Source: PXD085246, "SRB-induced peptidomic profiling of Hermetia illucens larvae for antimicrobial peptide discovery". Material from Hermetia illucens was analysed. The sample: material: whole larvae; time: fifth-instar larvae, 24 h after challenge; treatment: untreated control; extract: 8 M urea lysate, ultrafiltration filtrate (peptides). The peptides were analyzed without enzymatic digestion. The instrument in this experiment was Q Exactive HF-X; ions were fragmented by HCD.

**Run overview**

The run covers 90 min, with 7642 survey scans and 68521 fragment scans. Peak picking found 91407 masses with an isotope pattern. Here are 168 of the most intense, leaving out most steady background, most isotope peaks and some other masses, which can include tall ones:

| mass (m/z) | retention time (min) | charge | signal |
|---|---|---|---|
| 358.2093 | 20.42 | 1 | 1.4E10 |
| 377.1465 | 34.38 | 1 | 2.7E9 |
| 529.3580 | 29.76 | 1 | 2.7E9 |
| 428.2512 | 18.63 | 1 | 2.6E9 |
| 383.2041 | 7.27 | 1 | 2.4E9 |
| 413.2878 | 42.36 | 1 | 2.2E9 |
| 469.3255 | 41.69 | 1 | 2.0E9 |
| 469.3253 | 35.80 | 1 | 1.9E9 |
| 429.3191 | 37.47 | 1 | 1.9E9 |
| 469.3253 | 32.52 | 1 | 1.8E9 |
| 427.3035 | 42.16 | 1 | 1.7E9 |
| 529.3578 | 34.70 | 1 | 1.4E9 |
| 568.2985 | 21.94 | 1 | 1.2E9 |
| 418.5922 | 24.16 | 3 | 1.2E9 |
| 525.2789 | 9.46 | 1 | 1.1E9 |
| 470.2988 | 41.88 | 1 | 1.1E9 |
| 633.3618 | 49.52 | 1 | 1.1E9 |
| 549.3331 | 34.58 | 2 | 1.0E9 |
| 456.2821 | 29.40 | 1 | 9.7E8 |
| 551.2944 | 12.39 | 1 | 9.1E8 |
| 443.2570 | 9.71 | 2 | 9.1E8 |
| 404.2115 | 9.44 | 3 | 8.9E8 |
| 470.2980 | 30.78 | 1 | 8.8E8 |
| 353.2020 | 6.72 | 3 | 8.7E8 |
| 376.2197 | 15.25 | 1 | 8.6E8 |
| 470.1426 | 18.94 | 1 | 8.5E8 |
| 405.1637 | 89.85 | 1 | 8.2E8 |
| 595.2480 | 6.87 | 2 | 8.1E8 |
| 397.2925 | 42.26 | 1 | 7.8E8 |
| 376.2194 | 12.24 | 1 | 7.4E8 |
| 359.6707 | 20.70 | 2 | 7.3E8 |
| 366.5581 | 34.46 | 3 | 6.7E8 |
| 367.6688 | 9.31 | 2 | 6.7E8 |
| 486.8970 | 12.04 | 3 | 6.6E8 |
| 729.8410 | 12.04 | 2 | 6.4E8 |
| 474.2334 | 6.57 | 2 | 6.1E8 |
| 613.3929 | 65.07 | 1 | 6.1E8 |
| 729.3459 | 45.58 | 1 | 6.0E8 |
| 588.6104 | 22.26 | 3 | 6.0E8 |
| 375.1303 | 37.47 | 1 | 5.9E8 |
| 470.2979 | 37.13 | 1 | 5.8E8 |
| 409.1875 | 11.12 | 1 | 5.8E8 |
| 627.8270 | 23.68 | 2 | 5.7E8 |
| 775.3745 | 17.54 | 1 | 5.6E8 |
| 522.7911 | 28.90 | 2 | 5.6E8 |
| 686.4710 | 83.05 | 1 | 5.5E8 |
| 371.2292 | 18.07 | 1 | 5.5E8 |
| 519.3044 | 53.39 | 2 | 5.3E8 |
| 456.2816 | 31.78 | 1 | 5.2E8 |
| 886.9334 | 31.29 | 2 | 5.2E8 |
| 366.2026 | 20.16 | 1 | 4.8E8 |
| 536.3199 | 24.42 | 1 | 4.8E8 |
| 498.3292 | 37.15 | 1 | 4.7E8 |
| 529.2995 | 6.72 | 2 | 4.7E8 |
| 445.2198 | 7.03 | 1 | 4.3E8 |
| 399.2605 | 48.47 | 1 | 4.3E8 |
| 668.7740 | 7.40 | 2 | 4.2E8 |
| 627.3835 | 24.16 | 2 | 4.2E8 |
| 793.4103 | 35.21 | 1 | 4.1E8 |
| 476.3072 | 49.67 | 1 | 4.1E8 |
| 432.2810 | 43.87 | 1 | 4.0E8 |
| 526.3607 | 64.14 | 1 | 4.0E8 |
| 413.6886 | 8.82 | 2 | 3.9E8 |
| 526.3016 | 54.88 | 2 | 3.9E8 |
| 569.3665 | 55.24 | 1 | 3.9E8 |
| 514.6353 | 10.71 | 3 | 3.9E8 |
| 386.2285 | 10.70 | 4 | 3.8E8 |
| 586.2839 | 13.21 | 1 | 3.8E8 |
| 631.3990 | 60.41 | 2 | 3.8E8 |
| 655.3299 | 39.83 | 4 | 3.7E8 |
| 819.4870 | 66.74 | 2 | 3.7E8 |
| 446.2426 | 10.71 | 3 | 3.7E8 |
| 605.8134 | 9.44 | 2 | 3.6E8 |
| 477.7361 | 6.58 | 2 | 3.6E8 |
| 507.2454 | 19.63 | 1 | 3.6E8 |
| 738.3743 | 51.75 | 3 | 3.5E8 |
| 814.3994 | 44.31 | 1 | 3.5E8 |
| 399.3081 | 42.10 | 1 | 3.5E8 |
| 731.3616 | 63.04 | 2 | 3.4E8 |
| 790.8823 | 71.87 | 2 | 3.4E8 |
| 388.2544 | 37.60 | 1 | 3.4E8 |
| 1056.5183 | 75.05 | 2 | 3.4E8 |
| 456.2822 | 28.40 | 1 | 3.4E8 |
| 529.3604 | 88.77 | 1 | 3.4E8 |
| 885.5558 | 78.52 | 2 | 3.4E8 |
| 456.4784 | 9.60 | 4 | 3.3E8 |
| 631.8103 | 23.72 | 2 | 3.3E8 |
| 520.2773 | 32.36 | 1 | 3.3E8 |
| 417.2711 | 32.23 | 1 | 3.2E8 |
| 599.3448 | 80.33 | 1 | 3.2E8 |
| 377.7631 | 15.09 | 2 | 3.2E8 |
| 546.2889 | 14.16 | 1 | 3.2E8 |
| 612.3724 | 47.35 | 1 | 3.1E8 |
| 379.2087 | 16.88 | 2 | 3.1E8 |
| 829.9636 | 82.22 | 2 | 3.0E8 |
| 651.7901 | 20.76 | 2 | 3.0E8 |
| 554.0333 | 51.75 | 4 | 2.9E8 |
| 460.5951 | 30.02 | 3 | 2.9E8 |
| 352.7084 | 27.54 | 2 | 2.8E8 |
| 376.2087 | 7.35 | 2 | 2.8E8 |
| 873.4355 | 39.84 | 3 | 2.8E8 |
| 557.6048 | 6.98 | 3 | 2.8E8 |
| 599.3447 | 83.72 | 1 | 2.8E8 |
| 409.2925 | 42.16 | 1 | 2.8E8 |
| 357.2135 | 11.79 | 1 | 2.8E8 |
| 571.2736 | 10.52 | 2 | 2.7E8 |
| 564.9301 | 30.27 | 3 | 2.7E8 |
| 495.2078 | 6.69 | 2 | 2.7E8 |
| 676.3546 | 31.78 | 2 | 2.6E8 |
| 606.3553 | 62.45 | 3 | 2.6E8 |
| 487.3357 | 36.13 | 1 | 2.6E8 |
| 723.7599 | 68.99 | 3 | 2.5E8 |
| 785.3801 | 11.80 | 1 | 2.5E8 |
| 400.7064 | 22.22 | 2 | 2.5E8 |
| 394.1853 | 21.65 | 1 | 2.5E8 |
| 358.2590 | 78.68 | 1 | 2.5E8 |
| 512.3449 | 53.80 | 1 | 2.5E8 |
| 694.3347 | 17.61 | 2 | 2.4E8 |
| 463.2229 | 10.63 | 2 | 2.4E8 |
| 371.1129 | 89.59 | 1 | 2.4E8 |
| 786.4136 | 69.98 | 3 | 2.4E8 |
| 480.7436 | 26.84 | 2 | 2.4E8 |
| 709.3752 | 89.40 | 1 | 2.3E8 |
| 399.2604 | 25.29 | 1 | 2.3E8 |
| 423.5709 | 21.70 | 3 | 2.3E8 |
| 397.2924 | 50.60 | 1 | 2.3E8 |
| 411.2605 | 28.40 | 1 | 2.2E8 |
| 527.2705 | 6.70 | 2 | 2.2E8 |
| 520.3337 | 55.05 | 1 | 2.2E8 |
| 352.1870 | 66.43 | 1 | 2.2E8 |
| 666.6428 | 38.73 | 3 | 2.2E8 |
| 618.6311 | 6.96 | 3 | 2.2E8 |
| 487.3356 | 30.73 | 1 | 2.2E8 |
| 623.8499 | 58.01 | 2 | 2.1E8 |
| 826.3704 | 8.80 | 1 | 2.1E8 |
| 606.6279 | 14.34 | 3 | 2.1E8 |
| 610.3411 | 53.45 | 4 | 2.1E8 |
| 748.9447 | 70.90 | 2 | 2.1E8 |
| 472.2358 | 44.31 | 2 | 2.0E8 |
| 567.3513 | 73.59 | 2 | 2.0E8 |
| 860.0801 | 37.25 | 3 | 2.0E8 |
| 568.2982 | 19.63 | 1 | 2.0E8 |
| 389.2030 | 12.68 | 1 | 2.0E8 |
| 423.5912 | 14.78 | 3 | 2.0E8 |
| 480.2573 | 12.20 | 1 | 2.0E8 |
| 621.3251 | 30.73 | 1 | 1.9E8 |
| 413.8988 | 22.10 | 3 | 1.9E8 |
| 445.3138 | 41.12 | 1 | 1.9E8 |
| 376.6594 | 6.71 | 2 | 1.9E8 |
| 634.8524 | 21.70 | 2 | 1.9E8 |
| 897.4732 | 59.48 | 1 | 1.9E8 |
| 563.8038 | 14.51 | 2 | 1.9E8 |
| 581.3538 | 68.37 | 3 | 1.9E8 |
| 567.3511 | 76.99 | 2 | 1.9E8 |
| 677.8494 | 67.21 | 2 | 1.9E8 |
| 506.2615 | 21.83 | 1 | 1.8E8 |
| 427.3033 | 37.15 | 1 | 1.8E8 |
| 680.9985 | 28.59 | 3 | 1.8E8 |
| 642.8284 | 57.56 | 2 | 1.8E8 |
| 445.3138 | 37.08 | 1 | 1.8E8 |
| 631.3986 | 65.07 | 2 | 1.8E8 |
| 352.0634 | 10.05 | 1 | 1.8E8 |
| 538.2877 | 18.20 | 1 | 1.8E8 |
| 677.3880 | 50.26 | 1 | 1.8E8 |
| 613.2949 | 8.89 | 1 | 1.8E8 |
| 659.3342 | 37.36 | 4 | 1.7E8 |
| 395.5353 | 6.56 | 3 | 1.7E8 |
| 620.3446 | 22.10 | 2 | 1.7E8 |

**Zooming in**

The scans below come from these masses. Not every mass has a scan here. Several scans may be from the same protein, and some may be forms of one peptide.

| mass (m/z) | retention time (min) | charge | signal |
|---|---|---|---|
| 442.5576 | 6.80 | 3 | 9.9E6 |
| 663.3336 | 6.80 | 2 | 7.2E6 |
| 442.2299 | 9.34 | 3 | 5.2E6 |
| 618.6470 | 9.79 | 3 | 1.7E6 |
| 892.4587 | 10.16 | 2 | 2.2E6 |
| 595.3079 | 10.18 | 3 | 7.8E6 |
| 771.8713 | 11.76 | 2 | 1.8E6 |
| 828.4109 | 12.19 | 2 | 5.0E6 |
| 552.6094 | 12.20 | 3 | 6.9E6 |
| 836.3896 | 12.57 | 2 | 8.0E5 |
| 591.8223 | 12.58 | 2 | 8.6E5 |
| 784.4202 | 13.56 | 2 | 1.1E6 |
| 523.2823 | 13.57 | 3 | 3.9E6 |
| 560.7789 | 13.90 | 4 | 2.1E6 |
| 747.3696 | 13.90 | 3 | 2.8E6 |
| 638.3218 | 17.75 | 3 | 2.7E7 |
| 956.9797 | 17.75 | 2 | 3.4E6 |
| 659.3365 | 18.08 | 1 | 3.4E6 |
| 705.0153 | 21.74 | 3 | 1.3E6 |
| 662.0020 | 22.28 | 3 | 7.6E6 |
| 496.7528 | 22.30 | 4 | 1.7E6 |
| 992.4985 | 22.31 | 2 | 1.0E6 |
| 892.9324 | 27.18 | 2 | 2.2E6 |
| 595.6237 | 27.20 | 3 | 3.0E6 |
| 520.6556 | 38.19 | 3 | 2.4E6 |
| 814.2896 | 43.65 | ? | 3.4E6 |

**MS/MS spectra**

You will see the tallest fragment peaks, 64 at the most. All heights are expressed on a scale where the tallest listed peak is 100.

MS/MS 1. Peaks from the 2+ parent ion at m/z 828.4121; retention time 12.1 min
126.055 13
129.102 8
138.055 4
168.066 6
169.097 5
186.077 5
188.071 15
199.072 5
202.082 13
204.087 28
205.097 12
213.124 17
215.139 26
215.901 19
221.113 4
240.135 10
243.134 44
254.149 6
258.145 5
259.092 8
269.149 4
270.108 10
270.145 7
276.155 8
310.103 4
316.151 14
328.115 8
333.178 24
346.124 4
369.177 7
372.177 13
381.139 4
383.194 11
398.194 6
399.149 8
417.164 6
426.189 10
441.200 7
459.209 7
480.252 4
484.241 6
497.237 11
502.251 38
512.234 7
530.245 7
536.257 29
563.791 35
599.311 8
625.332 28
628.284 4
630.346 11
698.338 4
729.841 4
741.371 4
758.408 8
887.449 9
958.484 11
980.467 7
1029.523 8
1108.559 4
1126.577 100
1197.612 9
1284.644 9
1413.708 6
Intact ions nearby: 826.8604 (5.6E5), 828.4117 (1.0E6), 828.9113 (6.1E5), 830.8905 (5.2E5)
Hits:
1. LEESAPAAEQKPEEK (0.99)
From: Uncharacterized protein (HERILL_LOCUS12798, A0A7R8YZB4)
Fragment ions: 129.102 y1-H2O | 169.097 int AP | 215.139 a2 | 240.135 int APA | 243.134 b2 | 258.145 y2-H2O | 259.092 int EE | 276.155 y2 | 328.115 int EES-H2O | 346.124 int EES | 369.177 int PAAE | 372.177 b3 | 417.164 int EESA | 441.200 b4-H2O | 459.209 b4 | 484.241 y4-H2O | 497.237 int PAAEQ | 502.251 y4 | 512.234 b5-H2O | 530.245 b5 | 563.791 y10++ | 599.311 y11++ | 625.332 int PAAEQK | 630.346 y5 | 698.338 b7 | 758.408 y6 | 887.449 y7 | 958.484 y8 | 1029.523 y9 | 1108.559 y10-H2O | 1126.577 y10 | 1197.612 y11 | 1284.644 y12

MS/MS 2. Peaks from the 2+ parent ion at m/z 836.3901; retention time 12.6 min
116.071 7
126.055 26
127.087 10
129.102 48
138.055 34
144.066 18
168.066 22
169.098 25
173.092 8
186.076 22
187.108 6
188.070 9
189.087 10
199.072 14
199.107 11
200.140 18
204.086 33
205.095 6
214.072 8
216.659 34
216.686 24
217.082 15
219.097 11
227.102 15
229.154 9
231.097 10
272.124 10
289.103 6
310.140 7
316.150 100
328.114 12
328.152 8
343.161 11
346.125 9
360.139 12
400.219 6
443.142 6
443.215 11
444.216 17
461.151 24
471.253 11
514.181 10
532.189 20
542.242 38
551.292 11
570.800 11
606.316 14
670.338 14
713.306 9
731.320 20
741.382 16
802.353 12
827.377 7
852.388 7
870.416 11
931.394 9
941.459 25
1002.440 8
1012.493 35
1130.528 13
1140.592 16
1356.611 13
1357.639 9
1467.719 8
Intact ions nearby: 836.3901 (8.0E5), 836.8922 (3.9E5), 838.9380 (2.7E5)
Hits:
1. DTEDAKAAEAKPEPAE (0.99)
From: Uncharacterized protein (HERILL_LOCUS12798, A0A7R8YZB4)
Fragment ions: 169.098 int PA | 189.087 a2 | 199.072 b2-H2O | 199.107 int PE-CO | 200.140 int AK | 217.082 b2 | 219.097 y2 | 227.102 int PE | 231.097 int TE | 272.124 int AAE | 316.150 y3 | 328.114 b3-H2O | 343.161 int AAEA | 346.125 b3 | 400.219 int KAAE | 443.142 b4-H2O | 461.151 b4 | 514.181 b5-H2O | 532.189 b5 | 542.242 y5 | 570.800 y11++ | 606.316 y12++ | 670.338 y6 | 713.306 b7-H2O | 731.320 b7 | 741.382 y7 | 802.353 b8 | 827.377 p-H2O++ | 870.416 y8 | 931.394 b9 | 941.459 y9 | 1002.440 b10 | 1012.493 y10 | 1130.528 b11 | 1140.592 y11 | 1356.611 b13

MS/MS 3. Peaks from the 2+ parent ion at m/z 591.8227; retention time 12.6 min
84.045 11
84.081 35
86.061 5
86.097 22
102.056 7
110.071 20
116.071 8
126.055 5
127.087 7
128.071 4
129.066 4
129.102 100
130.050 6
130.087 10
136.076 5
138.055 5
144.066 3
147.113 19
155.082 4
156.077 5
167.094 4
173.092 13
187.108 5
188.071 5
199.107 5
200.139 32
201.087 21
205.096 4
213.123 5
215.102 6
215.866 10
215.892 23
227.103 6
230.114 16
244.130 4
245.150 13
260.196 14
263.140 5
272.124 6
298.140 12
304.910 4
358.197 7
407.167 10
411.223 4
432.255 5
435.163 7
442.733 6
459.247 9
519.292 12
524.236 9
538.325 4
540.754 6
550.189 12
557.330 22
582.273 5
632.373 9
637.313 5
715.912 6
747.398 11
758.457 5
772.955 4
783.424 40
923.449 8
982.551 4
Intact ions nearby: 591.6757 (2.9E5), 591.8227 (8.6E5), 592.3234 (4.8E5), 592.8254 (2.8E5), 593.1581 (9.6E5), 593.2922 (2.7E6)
Hits:
1. AEAKPEPAEIK (0.99)
From: Uncharacterized protein (HERILL_LOCUS12798, A0A7R8YZB4)
Fragment ions: 84.045 immonium E-H2O | 84.081 immonium K-NH3 | 86.097 immonium L/I | 102.056 immonium E | 129.102 y1-H2O | 130.087 y1-NH3 | 147.113 y1 | 173.092 a2 | 201.087 b2 | 244.130 a3 | 260.196 y2 | 272.124 b3 | 298.140 int EPA | 411.223 int PAEI | 524.236 int PEPAE | 557.330 y5 | 783.424 y7 | 923.449 b9 | 982.551 y9

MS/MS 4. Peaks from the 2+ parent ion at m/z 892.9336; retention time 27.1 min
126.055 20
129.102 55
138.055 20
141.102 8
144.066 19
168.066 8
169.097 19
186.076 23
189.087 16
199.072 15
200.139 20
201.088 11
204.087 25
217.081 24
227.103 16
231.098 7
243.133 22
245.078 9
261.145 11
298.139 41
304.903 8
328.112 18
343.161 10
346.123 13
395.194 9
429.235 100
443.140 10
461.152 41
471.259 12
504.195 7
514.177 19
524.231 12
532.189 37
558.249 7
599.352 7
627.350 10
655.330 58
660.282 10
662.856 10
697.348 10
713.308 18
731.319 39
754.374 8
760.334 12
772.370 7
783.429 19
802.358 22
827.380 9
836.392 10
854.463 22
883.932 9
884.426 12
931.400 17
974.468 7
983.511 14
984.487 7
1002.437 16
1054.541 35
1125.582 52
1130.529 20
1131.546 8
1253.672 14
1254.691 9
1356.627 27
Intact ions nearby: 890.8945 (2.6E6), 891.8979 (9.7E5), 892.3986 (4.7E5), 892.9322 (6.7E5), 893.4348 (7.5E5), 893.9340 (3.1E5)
Relative to scan 2, this peptide measures about 113.09 Da heavier. The peaks in common include scan 2's b4, b5, b7, b8, b9, b10, b11 and b13. Moved by the same mass: that scan's y3 to 429.235 (y4 here), y5 to 655.330 (y6 here), y6 to 783.429 (y7 here), y7 to 854.463 (y8 here), y8 to 983.511 (y9 here).
Hits:
1. DTEDAKAAEAKPEPAEI (0.99)
From: Uncharacterized protein (HERILL_LOCUS12798, A0A7R8YZB4)
Fragment ions: 141.102 int PA-CO | 169.097 int PA | 189.087 a2 | 199.072 b2-H2O | 200.139 int AK | 201.088 int AE | 217.081 b2 | 227.103 int PE | 231.098 int TE | 243.133 y2-H2O | 245.078 int ED | 261.145 y2 | 298.139 int EPA | 328.112 b3-H2O | 343.161 int AAEA | 346.123 b3 | 395.194 int PEPA | 429.235 y4 | 443.140 b4-H2O | 461.152 b4 | 504.195 a5 | 514.177 b5-H2O | 532.189 b5 | 655.330 y6 | 660.282 b6 | 662.856 y13++ | 713.308 b7-H2O | 731.319 b7 | 783.429 y7 | 802.358 b8 | 827.380 b16++ | 854.463 y8 | 883.932 p-H2O++ | 884.426 p-NH3++ | 931.400 b9 | 983.511 y9 | 1002.437 b10 | 1054.541 y10 | 1125.582 y11 | 1130.529 b11 | 1253.672 y12 | 1356.627 b13

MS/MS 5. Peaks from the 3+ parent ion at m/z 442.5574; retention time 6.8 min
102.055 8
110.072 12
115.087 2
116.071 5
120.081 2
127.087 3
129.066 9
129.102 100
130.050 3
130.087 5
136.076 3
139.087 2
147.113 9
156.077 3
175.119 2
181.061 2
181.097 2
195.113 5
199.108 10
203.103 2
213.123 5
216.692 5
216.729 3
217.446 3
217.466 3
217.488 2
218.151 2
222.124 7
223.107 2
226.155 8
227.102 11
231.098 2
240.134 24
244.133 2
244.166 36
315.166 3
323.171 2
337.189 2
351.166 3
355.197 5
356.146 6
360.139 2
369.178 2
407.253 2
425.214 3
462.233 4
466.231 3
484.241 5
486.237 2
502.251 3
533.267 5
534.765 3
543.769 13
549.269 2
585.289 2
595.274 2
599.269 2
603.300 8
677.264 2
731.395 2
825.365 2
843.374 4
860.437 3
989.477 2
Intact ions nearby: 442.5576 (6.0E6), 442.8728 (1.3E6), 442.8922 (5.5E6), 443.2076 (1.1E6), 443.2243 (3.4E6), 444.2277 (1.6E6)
Hits:
1. (-17.03)-QKPEEKTEEPK (0.99)
From: Uncharacterized protein (HERILL_LOCUS12798, A0A7R8YZB4)
Fragment ions: 102.055 immonium E | 129.102 y1-H2O | 130.087 y1-NH3 | 147.113 y1 | 222.124 b2-H2O | 223.107 b2-NH3 | 226.155 y2-H2O | 240.134 b2 | 244.166 y2 | 337.189 b3 | 355.197 y3-H2O | 356.146 int PEE | 360.139 int TEE | 466.231 b4 | 484.241 y4-H2O | 486.237 y8-H2O++ | 502.251 y4 | 534.765 y9-H2O++ | 543.769 y9++ | 585.289 y5-H2O | 595.274 b5 | 603.300 y5 | 731.395 y6 | 860.437 y7 | 989.477 y8

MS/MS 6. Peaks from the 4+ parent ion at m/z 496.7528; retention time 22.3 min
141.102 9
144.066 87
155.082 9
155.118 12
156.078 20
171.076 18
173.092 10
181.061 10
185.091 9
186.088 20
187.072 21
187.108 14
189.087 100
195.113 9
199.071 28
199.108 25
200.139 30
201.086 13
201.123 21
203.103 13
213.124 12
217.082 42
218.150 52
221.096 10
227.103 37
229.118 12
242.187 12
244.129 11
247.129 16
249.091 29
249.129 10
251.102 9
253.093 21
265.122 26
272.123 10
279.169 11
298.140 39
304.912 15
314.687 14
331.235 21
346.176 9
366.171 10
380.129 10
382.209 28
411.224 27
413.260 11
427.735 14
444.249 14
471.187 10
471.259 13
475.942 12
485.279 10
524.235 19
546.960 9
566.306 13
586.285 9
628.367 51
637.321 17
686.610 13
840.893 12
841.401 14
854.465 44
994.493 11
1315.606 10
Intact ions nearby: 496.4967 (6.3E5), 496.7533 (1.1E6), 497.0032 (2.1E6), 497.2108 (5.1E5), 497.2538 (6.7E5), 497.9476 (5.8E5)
Against scan 4, this peptide measures about 199.13 Da heavier. Recurring here: scan 4's b2. Shifted by that mass: scan 4's y4 to 628.367 (y6 here), y6 to 854.465 (y8 here).
Hits:
1. DTEDAKAAEAKPEPAEIKA (0.90)
From: Uncharacterized protein (HERILL_LOCUS12798, A0A7R8YZB4)
Fragment ions: 189.087 a2 | 199.071 b2-H2O | 200.139 y2-H2O | 201.123 y2-NH3 | 217.082 b2 | 218.150 y2 | 272.123 int AAE | 298.140 int EPA | 314.687 y6++ | 331.235 y3 | 411.224 int PAEI | 427.735 y8++ | 524.235 int PEPAE | 546.960 y16+++ | 628.367 y6 | 637.321 int PEPAEI | 854.465 y8

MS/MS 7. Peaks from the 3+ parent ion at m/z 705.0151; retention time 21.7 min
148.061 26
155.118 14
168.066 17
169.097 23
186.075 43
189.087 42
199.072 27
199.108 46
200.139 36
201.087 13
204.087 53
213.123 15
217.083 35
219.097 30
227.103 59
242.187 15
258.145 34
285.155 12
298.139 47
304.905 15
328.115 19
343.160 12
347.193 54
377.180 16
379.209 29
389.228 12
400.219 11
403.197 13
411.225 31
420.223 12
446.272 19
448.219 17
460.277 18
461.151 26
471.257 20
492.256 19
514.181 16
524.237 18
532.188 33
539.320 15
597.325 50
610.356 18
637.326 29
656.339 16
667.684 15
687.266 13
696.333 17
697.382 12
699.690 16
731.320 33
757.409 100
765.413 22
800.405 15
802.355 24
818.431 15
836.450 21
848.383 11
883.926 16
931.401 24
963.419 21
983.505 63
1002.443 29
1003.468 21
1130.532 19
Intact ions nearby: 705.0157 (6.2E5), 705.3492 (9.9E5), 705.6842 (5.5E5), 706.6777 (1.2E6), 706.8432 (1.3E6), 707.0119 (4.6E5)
Against scan 6, this peptide measures about 129.04 Da heavier. Shared peaks include that scan's b2. Moved by the same mass, divided by the ion's charge: that scan's y2 to 347.193 (y3 here), y3 to 460.277 (y4 here), y6 to 757.409 (y7 here), y6++ to 379.209 (y7++ here), y8 to 983.505 (y9 here).
Hits:
1. DTEDAKAAEAKPEPAEIKAE (0.99)
From: Uncharacterized protein (HERILL_LOCUS12798, A0A7R8YZB4)
Fragment ions: 148.061 y1 | 169.097 int PA | 189.087 a2 | 199.072 b2-H2O | 199.108 int PE-CO | 200.139 int AK | 201.087 y2-H2O | 217.083 b2 | 219.097 y2 | 227.103 int PE | 242.187 int IK | 298.139 int EPA | 328.115 b3-H2O | 343.160 int AAEA | 347.193 y3 | 379.209 y7++ | 400.219 int KAAE | 411.225 int PAEI | 460.277 y4 | 461.151 b4 | 492.256 y9++ | 514.181 b5-H2O | 524.237 int PEPAE | 532.188 b5 | 539.320 int PAEIK | 610.356 int PAEIKA | 656.339 y12++ | 731.320 b7 | 757.409 y7 | 802.355 b8 | 818.431 y16-NH3++ | 883.926 b17++ | 931.401 b9 | 983.505 y9 | 1002.443 b10 | 1130.532 b11

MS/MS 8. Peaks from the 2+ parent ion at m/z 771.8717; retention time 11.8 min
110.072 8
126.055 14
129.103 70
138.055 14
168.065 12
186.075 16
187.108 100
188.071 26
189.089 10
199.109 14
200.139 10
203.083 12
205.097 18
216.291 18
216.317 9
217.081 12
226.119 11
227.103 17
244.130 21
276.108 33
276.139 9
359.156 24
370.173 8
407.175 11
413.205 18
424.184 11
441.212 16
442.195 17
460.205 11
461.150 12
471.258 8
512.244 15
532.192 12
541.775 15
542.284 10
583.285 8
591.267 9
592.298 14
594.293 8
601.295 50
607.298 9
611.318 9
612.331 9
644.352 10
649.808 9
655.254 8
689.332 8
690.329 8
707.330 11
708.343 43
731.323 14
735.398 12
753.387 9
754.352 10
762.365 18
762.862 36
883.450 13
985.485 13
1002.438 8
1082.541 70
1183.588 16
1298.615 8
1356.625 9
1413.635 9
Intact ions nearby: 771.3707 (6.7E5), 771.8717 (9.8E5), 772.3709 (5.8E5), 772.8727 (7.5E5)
Compared with scan 2, this peptide measures about 129.04 Da lighter. The peaks in common include scan 2's b2, b4, b5, b7, b10 and b13. Moved by the same mass: that scan's y3 to 187.108 (y2 here), y5 to 413.205 (y4 here), y7 to 612.331 (y6 here), y10 to 883.450 (y9 here).
Hits:
1. DTEDAKAAEAKPEPA (0.99)
From: Uncharacterized protein (HERILL_LOCUS12798, A0A7R8YZB4)
Fragment ions: 187.108 y2 | 189.089 a2 | 217.081 b2 | 413.205 y4 | 461.150 b4 | 532.192 b5 | 612.331 y6 | 731.323 b7 | 762.862 p-H2O++ | 883.450 y9 | 1002.438 b10 | 1356.625 b13

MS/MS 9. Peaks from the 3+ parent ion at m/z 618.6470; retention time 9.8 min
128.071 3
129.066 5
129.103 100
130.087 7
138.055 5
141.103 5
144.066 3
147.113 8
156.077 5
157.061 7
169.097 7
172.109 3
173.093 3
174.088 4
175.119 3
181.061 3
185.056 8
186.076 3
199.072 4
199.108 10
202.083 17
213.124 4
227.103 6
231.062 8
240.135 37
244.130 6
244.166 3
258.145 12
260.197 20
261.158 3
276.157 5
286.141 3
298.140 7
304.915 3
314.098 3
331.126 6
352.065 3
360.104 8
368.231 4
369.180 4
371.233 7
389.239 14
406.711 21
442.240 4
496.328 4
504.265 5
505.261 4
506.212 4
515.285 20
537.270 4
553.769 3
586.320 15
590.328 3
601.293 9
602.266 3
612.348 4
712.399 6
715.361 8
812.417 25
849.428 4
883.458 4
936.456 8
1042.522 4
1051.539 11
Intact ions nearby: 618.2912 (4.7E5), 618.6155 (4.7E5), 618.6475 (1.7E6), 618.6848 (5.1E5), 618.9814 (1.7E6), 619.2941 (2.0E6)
Hits:
1. SNESEKKPAAPEAPAAEK (0.99)
From: Uncharacterized protein (HERILL_LOCUS12798, A0A7R8YZB4)
Fragment ions: 129.103 y1-H2O | 130.087 y1-NH3 | 147.113 y1 | 174.088 a2 | 185.056 b2-NH3 | 202.083 b2 | 240.135 int PAA | 258.145 y5++ | 276.157 y2 | 298.140 int APE | 314.098 b3-NH3 | 331.126 b3 | 368.231 int KPAA | 369.180 int AAPE | 406.711 y8++ | 515.285 y5 | 537.270 int PAAPEA | 586.320 y6 | 590.328 y12++ | 715.361 y7 | 812.417 y8 | 883.458 y9 | 1042.522 b10 | 1051.539 y11

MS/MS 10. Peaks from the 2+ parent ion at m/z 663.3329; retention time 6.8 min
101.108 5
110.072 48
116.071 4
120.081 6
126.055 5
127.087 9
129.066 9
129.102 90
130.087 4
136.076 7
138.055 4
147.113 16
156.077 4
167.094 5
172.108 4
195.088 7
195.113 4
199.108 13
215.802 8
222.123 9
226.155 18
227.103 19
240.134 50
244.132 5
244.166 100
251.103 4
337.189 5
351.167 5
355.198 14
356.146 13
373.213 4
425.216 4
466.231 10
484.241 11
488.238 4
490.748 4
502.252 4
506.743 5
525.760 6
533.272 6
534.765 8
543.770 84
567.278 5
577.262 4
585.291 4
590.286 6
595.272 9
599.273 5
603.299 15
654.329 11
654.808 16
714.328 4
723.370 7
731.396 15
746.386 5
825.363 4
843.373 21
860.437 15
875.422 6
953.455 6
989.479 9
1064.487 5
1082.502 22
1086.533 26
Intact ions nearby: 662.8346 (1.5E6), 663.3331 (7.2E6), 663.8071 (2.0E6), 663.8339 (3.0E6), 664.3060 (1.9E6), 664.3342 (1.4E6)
Same neutral mass as scan 5, in a different charge state and at about the same time. Shared peaks include that scan's y1, y2, y4, y5, y6, y7, y8 and y9++.
Hits:
1. (-17.03)-QKPEEKTEEPK (0.99)
From: Uncharacterized protein (HERILL_LOCUS12798, A0A7R8YZB4)
Fragment ions: 101.108 immonium K | 129.102 y1-H2O | 130.087 y1-NH3 | 147.113 y1 | 199.108 int PE-CO | 222.123 b2-H2O | 226.155 y2-H2O | 227.103 int PE | 240.134 b2 | 244.166 y2 | 337.189 b3 | 355.198 y3-H2O | 356.146 int PEE | 466.231 b4 | 484.241 y4-H2O | 488.238 int EEKT | 502.252 y4 | 534.765 y9-H2O++ | 543.770 y9++ | 567.278 a5 | 577.262 b5-H2O | 585.291 y5-H2O | 590.286 b10++ | 595.272 b5 | 603.299 y5 | 654.329 p-H2O++ | 714.328 int PEEKTE | 723.370 b6 | 731.396 y6 | 860.437 y7 | 953.455 b8 | 989.479 y8 | 1064.487 b9-H2O | 1082.502 b9 | 1086.533 y9

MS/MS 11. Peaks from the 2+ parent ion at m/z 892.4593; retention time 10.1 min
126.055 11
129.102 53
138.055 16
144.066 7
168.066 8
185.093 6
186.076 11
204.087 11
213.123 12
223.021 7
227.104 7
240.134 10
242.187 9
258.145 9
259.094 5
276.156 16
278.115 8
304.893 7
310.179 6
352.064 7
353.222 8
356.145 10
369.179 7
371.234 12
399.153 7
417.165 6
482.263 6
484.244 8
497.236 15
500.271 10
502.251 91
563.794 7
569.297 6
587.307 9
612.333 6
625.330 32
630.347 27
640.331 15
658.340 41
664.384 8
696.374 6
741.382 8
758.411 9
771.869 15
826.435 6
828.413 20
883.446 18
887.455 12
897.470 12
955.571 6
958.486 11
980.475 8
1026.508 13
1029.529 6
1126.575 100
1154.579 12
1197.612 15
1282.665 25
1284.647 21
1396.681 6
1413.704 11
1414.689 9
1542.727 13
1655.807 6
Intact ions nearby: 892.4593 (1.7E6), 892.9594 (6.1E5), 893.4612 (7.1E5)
Compared with scan 1, the neutral mass is about 128.09 Da heavier. Shared peaks include scan 1's y6, y7, y8, y9, y10, y10++, y11 and y12. Moved by the same mass: scan 1's b2 to 371.234 (b3 here), b3 to 500.271 (b4 here), b4 to 587.307 (b5 here), b5 to 658.340 (b6 here), b7 to 826.435 (b8 here).
Hits:
1. KLEESAPAAEQKPEEK (0.99)
From: Uncharacterized protein (HERILL_LOCUS12798, A0A7R8YZB4)
Fragment ions: 129.102 y1-H2O | 227.104 int PE | 240.134 int APA | 242.187 b2 | 258.145 y2-H2O | 259.094 int EE | 276.156 y2 | 353.222 b3-H2O | 356.145 int PEE | 369.179 int PAAE | 371.234 b3 | 417.165 int EESA | 482.263 b4-H2O | 484.244 y4-H2O | 497.236 int PAAEQ | 500.271 b4 | 502.251 y4 | 563.794 y10++ | 569.297 b5-H2O | 587.307 b5 | 612.333 y5-H2O | 625.330 int PAAEQK | 630.347 y5 | 640.331 b6-H2O | 658.340 b6 | 741.382 y6-NH3 | 758.411 y6 | 771.869 y14++ | 826.435 b8 | 828.413 y15++ | 883.446 p-H2O++ | 887.455 y7 | 897.470 b9 | 958.486 y8 | 1026.508 b10 | 1029.529 y9 | 1126.575 y10 | 1154.579 b11 | 1197.612 y11 | 1282.665 b12 | 1284.647 y12 | 1396.681 y13-NH3 | 1413.704 y13 | 1542.727 y14 | 1655.807 y15

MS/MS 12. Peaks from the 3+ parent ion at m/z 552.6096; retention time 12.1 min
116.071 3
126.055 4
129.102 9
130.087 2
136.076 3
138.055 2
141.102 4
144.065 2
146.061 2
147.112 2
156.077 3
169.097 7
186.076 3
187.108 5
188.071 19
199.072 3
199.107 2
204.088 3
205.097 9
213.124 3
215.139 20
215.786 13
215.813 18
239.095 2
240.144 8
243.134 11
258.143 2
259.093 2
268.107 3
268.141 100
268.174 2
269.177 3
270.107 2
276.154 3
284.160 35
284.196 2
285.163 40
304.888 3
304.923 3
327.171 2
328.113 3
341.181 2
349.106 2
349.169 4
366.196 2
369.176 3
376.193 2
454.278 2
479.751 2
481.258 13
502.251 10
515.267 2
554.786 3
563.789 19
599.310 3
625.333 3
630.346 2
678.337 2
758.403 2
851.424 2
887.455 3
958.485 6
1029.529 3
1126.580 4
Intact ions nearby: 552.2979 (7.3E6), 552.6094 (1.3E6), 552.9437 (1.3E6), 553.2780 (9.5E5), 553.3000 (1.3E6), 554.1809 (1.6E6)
The same neutral mass as scan 1, at another charge and at about the same time. Recurring here: that scan's y5, y6, y7, y8, y9, y10, y10++ and y11++.
Hits:
1. LEESAPAAEQKPEEK (0.99)
From: Uncharacterized protein (HERILL_LOCUS12798, A0A7R8YZB4)
Fragment ions: 129.102 y1-H2O | 130.087 y1-NH3 | 147.112 y1 | 215.139 a2 | 243.134 b2 | 258.143 y2-H2O | 276.154 y2 | 369.176 int PAAE | 479.751 y8++ | 502.251 y4 | 515.267 y9++ | 554.786 y10-H2O++ | 563.789 y10++ | 599.310 y11++ | 625.333 int PAAEQK | 630.346 y5 | 758.403 y6 | 887.455 y7 | 958.485 y8 | 1029.529 y9 | 1126.580 y10

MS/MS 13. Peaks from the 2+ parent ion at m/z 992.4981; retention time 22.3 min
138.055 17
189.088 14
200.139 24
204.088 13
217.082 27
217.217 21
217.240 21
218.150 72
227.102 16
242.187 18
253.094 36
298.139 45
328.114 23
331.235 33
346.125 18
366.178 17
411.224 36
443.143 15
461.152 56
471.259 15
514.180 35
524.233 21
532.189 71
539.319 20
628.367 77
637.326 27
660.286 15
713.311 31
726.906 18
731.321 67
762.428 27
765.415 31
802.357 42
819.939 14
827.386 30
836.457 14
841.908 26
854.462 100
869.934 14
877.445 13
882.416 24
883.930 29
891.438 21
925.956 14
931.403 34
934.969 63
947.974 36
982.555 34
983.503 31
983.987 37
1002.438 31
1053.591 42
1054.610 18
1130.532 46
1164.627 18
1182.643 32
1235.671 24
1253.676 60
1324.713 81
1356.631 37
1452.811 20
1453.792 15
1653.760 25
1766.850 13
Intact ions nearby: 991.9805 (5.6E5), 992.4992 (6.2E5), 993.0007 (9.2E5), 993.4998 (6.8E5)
The same neutral mass as scan 6, in a different charge state and at about the same time. Recurring here: that scan's b2, y2, y3, y6 and y8.
Hits:
1. DTEDAKAAEAKPEPAEIKA (0.99)
From: Uncharacterized protein (HERILL_LOCUS12798, A0A7R8YZB4)
Fragment ions: 189.088 a2 | 200.139 y2-H2O | 217.082 b2 | 218.150 y2 | 227.102 int PE | 242.187 int IK | 298.139 int EPA | 328.114 b3-H2O | 331.235 y3 | 346.125 b3 | 411.224 int PAEI | 443.143 b4-H2O | 461.152 b4 | 514.180 b5-H2O | 524.233 int PEPAE | 532.189 b5 | 539.319 int PAEIK | 628.367 y6 | 660.286 b6 | 713.311 b7-H2O | 726.906 y14++ | 731.321 b7 | 762.428 y15++ | 802.357 b8 | 819.939 y16++ | 827.386 b16++ | 836.457 y8-H2O | 854.462 y8 | 883.930 b17++ | 931.403 b9 | 947.974 b18++ | 982.555 y9 | 983.987 p-NH3++ | 1002.438 b10 | 1053.591 y10 | 1130.532 b11 | 1164.627 y11-H2O | 1182.643 y11 | 1235.671 y12-H2O | 1253.676 y12 | 1324.713 y13 | 1356.631 b13 | 1452.811 y14 | 1653.760 b16 | 1766.850 b17

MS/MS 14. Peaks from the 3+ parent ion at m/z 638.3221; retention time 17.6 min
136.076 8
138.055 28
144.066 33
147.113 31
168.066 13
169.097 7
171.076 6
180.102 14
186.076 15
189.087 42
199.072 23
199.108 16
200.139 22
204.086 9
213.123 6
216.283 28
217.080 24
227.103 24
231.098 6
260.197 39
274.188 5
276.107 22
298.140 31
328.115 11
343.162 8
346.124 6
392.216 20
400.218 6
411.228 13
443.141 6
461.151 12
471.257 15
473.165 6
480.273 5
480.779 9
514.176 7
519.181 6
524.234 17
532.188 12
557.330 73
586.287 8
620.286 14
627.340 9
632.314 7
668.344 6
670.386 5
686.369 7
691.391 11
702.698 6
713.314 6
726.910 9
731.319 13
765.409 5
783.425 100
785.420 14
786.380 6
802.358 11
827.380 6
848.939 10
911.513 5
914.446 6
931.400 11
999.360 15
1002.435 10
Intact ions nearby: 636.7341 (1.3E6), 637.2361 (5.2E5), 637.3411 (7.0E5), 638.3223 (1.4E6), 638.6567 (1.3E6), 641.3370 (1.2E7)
Relative to scan 13, this peptide measures about 71.04 Da lighter. Shared peaks include scan 13's b3, b4, b5, b7, b8, b9, b10 and b16++. Shifted by that mass: scan 13's y2 to 147.113 (y1 here), y3 to 260.197 (y2 here), y6 to 557.330 (y5 here), y8 to 783.425 (y7 here), y9 to 911.513 (y8 here).
Hits:
1. DTEDAKAAEAKPEPAEIK (0.99)
From: Uncharacterized protein (HERILL_LOCUS12798, A0A7R8YZB4)
Fragment ions: 147.113 y1 | 169.097 int PA | 189.087 a2 | 199.072 b2-H2O | 199.108 int PE-CO | 200.139 int AK | 217.080 b2 | 227.103 int PE | 231.098 int TE | 260.197 y2 | 298.140 int EPA | 328.115 b3-H2O | 343.162 int AAEA | 346.124 b3 | 392.216 y7++ | 400.218 int KAAE | 443.141 b4-H2O | 461.151 b4 | 514.176 b5-H2O | 524.234 int PEPAE | 532.188 b5 | 557.330 y5 | 627.340 y12++ | 632.314 p-H2O+++ | 686.369 y6 | 691.391 y13++ | 713.314 b7-H2O | 726.910 y14++ | 731.319 b7 | 765.409 y7-H2O | 783.425 y7 | 802.358 b8 | 827.380 b16++ | 848.939 y16++ | 911.513 y8 | 931.400 b9 | 1002.435 b10

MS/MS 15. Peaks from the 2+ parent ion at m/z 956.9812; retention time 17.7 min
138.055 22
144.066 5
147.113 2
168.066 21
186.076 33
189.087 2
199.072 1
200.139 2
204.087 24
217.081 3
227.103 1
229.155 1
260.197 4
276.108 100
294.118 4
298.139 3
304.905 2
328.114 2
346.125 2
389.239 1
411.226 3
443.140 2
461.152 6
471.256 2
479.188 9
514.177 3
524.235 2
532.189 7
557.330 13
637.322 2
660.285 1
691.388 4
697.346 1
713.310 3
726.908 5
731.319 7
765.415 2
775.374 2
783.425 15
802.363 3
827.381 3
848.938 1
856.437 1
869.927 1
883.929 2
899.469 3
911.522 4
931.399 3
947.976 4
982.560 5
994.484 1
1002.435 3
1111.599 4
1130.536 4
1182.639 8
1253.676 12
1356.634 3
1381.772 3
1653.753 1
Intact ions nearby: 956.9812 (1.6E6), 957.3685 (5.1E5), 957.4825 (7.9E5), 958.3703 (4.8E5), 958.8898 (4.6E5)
The same neutral mass as scan 14, in a different charge state and at about the same time. Recurring here: that scan's y1, y2, y5, y7, y8, y13++, y14++ and y16++.
Hits:
1. DTEDAKAAEAKPEPAEIK (0.99)
From: Uncharacterized protein (HERILL_LOCUS12798, A0A7R8YZB4)
Fragment ions: 147.113 y1 | 189.087 a2 | 199.072 b2-H2O | 217.081 b2 | 260.197 y2 | 298.139 int EPA | 328.114 b3-H2O | 346.125 b3 | 389.239 y3 | 411.226 int PAEI | 443.140 b4-H2O | 461.152 b4 | 514.177 b5-H2O | 524.235 int PEPAE | 532.189 b5 | 557.330 y5 | 637.322 int PEPAEI | 660.285 b6 | 691.388 y13++ | 713.310 b7-H2O | 726.908 y14++ | 731.319 b7 | 765.415 y7-H2O | 783.425 y7 | 802.363 b8 | 827.381 b16++ | 848.938 y16++ | 883.929 b17++ | 899.469 y17++ | 911.522 y8 | 931.399 b9 | 947.976 p-H2O++ | 982.560 y9 | 1002.435 b10 | 1111.599 y10 | 1130.536 b11 | 1182.639 y11 | 1253.676 y12 | 1356.634 b13 | 1381.772 y13 | 1653.753 b16

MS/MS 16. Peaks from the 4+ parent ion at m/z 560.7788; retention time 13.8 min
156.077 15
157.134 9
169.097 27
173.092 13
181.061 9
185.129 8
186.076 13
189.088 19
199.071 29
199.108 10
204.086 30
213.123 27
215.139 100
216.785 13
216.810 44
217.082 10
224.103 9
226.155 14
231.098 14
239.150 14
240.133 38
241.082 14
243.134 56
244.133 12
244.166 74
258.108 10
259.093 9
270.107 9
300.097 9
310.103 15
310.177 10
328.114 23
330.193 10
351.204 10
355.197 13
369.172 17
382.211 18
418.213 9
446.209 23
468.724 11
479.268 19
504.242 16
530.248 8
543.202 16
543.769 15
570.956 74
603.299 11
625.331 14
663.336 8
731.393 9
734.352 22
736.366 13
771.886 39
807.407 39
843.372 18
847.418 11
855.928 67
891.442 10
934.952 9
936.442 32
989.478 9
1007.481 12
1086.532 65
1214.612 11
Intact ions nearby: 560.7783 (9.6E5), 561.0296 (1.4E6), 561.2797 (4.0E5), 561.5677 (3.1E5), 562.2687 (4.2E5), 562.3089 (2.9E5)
Relative to scan 1, this peptide measures about 584.28 Da heavier. Shared peaks include scan 1's b2 and b5. Moved by the same mass, divided by the ion's charge: scan 1's y4 to 1086.532 (y9 here), y10++ to 855.928 (y15++ here), y11++ to 891.442 (y16++ here).
Hits:
1. LEESAPAAEQKPEEKTEEPK (0.99)
From: Uncharacterized protein (HERILL_LOCUS12798, A0A7R8YZB4)
Fragment ions: 169.097 int AP | 189.088 int ES-CO | 199.071 int ES-H2O | 215.139 a2 | 217.082 int ES | 226.155 y2-H2O | 231.098 int TE | 240.133 int APA | 241.082 int EE-H2O | 243.134 b2 | 244.166 y2 | 258.108 int EQ | 259.093 int EE | 355.197 y3-H2O | 530.248 b5 | 543.769 y9++ | 570.956 y15+++ | 603.299 y5 | 625.331 int PAAEQK | 663.336 y11-NH3++ | 731.393 y6 | 736.366 y12++ | 771.886 y13++ | 807.407 y14++ | 847.418 y15-NH3++ | 855.928 y15++ | 891.442 y16++ | 989.478 y8 | 1086.532 y9

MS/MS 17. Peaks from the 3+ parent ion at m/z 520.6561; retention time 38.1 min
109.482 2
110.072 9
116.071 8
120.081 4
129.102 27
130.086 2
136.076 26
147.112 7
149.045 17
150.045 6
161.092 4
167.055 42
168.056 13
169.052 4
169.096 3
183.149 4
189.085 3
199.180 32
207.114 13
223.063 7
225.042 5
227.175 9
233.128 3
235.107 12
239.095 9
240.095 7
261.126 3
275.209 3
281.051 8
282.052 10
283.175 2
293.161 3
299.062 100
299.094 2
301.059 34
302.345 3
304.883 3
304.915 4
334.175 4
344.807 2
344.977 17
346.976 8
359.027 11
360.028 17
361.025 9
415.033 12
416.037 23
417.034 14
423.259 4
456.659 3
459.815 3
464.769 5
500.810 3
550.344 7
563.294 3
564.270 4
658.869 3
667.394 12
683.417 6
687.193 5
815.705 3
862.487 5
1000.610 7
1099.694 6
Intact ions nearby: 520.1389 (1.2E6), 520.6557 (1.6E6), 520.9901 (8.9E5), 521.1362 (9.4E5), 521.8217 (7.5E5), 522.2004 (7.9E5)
Hits: no confident match

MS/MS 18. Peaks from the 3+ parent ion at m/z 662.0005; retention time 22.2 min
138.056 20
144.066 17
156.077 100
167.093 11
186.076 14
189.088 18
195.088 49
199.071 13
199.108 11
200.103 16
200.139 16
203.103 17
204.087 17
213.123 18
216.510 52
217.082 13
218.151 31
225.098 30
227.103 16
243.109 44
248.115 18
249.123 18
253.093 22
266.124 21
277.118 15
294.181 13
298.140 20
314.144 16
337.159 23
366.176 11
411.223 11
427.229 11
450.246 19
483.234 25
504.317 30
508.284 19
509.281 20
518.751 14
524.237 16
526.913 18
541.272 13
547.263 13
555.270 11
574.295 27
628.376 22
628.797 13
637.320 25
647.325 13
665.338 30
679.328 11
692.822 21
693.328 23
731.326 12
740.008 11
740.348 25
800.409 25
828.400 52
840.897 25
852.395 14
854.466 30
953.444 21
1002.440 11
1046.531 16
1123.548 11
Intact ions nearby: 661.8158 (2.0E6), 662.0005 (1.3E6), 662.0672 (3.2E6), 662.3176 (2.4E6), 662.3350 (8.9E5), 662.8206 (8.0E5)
Same neutral mass as scan 13, at another charge and at about the same time. Shared peaks include that scan's b2, b7, b10, y2, y6 and y8.
Hits:
1. DTEDAKAAEAKPEPAEIKA (0.90)
From: Uncharacterized protein (HERILL_LOCUS12798, A0A7R8YZB4)
Fragment ions: 189.088 a2 | 199.071 b2-H2O | 200.139 y2-H2O | 217.082 b2 | 218.151 y2 | 628.376 y6 | 731.326 b7 | 854.466 y8 | 1002.440 b10

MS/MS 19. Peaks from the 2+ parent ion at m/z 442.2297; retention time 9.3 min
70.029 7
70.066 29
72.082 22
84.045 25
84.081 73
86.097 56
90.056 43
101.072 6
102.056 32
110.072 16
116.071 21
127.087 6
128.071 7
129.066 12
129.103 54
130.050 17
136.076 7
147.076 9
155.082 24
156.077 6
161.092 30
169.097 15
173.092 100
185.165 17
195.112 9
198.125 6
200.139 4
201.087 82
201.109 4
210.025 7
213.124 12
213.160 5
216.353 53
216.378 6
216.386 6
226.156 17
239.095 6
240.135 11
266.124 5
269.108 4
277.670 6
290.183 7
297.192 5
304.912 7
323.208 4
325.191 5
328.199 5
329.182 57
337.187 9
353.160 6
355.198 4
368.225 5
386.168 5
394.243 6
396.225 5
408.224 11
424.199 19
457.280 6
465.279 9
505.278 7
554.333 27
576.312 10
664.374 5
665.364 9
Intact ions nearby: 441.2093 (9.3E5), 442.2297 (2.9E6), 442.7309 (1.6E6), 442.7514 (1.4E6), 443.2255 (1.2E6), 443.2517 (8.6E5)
Hits:
1. AEEPKPAAA (0.95)
From: Uncharacterized protein (HERILL_LOCUS12798, A0A7R8YZB4)
Fragment ions: 70.066 immonium P | 84.045 immonium E-H2O | 84.081 immonium K-NH3 | 90.056 y1 | 102.056 immonium E | 161.092 y2 | 173.092 a2 | 201.087 b2 | 240.135 int PAA | 277.670 y6++ | 297.192 int KPA | 323.208 int PKP | 329.182 y4 | 337.187 int EPK-H2O | 355.198 int EPK | 457.280 y5 | 554.333 y6 | 665.364 y7-H2O

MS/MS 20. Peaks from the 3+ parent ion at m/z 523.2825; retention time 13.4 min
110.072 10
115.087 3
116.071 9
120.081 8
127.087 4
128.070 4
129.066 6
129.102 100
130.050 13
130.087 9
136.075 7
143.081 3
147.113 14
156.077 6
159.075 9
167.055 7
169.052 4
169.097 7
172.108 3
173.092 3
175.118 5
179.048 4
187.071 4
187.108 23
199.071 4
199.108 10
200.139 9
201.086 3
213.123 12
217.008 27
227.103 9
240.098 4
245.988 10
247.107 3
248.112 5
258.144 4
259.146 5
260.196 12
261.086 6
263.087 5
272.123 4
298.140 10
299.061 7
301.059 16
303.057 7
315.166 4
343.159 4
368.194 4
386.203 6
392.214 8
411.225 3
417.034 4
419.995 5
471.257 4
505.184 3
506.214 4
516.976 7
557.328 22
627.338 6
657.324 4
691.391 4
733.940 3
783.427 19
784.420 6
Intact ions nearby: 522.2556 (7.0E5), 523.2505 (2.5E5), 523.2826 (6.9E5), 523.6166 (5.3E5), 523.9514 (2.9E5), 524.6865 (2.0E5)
Compared with scan 14, the neutral mass is about 345.12 Da lighter. Shared peaks include that scan's y1, y2, y5, y7, y7++, y12++ and y13++. Shifted by that mass: that scan's b5 to 187.071 (b2 here), b7 to 386.203 (b4 here), b10 to 657.324 (b7 here).
Hits:
1. DAKAAEAKPEPAEIK (0.99)
From: Uncharacterized protein (HERILL_LOCUS12798, A0A7R8YZB4)
Fragment ions: 129.102 y1-H2O | 130.087 y1-NH3 | 147.113 y1 | 159.075 a2 | 187.071 b2 | 260.196 y2 | 272.123 int AAE | 298.140 b3-NH3 | 315.166 b3 | 343.159 int AAEA | 368.194 b4-H2O | 386.203 b4 | 392.214 y7++ | 411.225 int PAEI | 557.328 y5 | 627.338 y12++ | 657.324 b7 | 691.391 y13++ | 783.427 y7 | 784.420 p++

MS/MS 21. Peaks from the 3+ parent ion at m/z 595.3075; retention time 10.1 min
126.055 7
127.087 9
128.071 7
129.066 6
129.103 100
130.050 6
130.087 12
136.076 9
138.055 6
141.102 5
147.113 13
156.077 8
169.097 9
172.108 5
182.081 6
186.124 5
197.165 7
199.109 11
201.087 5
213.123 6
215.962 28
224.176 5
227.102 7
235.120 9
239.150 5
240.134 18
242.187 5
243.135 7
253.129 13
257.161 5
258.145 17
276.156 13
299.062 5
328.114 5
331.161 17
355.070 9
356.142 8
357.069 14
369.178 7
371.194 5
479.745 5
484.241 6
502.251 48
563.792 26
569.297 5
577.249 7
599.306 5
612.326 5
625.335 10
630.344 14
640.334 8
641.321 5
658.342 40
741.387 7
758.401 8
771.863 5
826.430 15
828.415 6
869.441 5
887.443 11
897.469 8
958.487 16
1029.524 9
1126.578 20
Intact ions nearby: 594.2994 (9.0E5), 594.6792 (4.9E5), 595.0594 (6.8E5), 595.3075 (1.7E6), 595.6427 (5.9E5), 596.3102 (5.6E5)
Same neutral mass as scan 11, in a different charge state and at about the same time. Recurring here: that scan's y6, y7, y8, y9, y10, y10++, y14++ and y15++.
Hits:
1. KLEESAPAAEQKPEEK (0.99)
From: Uncharacterized protein (HERILL_LOCUS12798, A0A7R8YZB4)
Fragment ions: 129.103 y1-H2O | 130.087 y1-NH3 | 141.102 int AP-CO | 147.113 y1 | 169.097 int AP | 199.109 int PE-CO | 201.087 int AE | 224.176 b2-H2O | 227.102 int PE | 240.134 int APA | 242.187 b2 | 243.135 int LE | 257.161 int QK | 258.145 y2-H2O | 276.156 y2 | 369.178 int PAAE | 371.194 y6-NH3++ | 479.745 y8++ | 484.241 y4-H2O | 502.251 y4 | 563.792 y10++ | 569.297 b5-H2O | 599.306 y11++ | 625.335 int PAAEQK | 630.344 y5 | 640.334 b6-H2O | 641.321 b6-NH3 | 658.342 b6 | 741.387 y6-NH3 | 758.401 y6 | 771.863 y14++ | 826.430 b8 | 828.415 y15++ | 869.441 y7-H2O | 887.443 y7 | 897.469 b9 | 958.487 y8 | 1029.524 y9 | 1126.578 y10

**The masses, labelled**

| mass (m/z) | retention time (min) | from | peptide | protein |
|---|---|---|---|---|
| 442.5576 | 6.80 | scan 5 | (-17.03)-QKPEEKTEEPK | Uncharacterized protein (A0A7R8YZB4) |
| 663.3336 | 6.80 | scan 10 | (-17.03)-QKPEEKTEEPK | Uncharacterized protein (A0A7R8YZB4) |
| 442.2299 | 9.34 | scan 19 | AEEPKPAAA | Uncharacterized protein (A0A7R8YZB4) |
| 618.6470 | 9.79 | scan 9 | SNESEKKPAAPEAPAAEK | Uncharacterized protein (A0A7R8YZB4) |
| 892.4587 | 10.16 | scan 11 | KLEESAPAAEQKPEEK | Uncharacterized protein (A0A7R8YZB4) |
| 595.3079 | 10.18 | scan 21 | KLEESAPAAEQKPEEK | Uncharacterized protein (A0A7R8YZB4) |
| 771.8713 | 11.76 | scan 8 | DTEDAKAAEAKPEPA | Uncharacterized protein (A0A7R8YZB4) |
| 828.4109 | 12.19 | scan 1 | LEESAPAAEQKPEEK | Uncharacterized protein (A0A7R8YZB4) |
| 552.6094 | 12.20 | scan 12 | LEESAPAAEQKPEEK | Uncharacterized protein (A0A7R8YZB4) |
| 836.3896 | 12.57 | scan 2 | DTEDAKAAEAKPEPAE | Uncharacterized protein (A0A7R8YZB4) |
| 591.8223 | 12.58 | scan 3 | AEAKPEPAEIK | Uncharacterized protein (A0A7R8YZB4) |
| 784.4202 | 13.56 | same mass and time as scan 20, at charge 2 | DAKAAEAKPEPAEIK | Uncharacterized protein (A0A7R8YZB4) |
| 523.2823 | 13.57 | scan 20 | DAKAAEAKPEPAEIK | Uncharacterized protein (A0A7R8YZB4) |
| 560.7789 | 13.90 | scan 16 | LEESAPAAEQKPEEKTEEPK | Uncharacterized protein (A0A7R8YZB4) |
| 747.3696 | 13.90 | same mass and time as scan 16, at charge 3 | LEESAPAAEQKPEEKTEEPK | Uncharacterized protein (A0A7R8YZB4) |
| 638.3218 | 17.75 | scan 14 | DTEDAKAAEAKPEPAEIK | Uncharacterized protein (A0A7R8YZB4) |
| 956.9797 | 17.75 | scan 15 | DTEDAKAAEAKPEPAEIK | Uncharacterized protein (A0A7R8YZB4) |
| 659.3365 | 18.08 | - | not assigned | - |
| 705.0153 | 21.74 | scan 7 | DTEDAKAAEAKPEPAEIKAE | Uncharacterized protein (A0A7R8YZB4) |
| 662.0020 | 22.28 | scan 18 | DTEDAKAAEAKPEPAEIKA | Uncharacterized protein (A0A7R8YZB4) |
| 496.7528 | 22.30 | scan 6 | DTEDAKAAEAKPEPAEIKA | Uncharacterized protein (A0A7R8YZB4) |
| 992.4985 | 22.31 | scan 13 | DTEDAKAAEAKPEPAEIKA | Uncharacterized protein (A0A7R8YZB4) |
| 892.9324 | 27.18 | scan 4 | DTEDAKAAEAKPEPAEI | Uncharacterized protein (A0A7R8YZB4) |
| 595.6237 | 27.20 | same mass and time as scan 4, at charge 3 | DTEDAKAAEAKPEPAEI | Uncharacterized protein (A0A7R8YZB4) |
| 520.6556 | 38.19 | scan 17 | not assigned | - |
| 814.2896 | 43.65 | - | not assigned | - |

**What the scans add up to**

- Scans 1, 2, 3, 4, 5, 6, 7, 8, 9, 10, 11, 12, 13, 14, 15, 16, 18, 19, 20 and 21: 14 peptides of Uncharacterized protein (HERILL_LOCUS12798, A0A7R8YZB4). These scans cover residues 229-255, 307-327 and 335-352 of its 382 residues.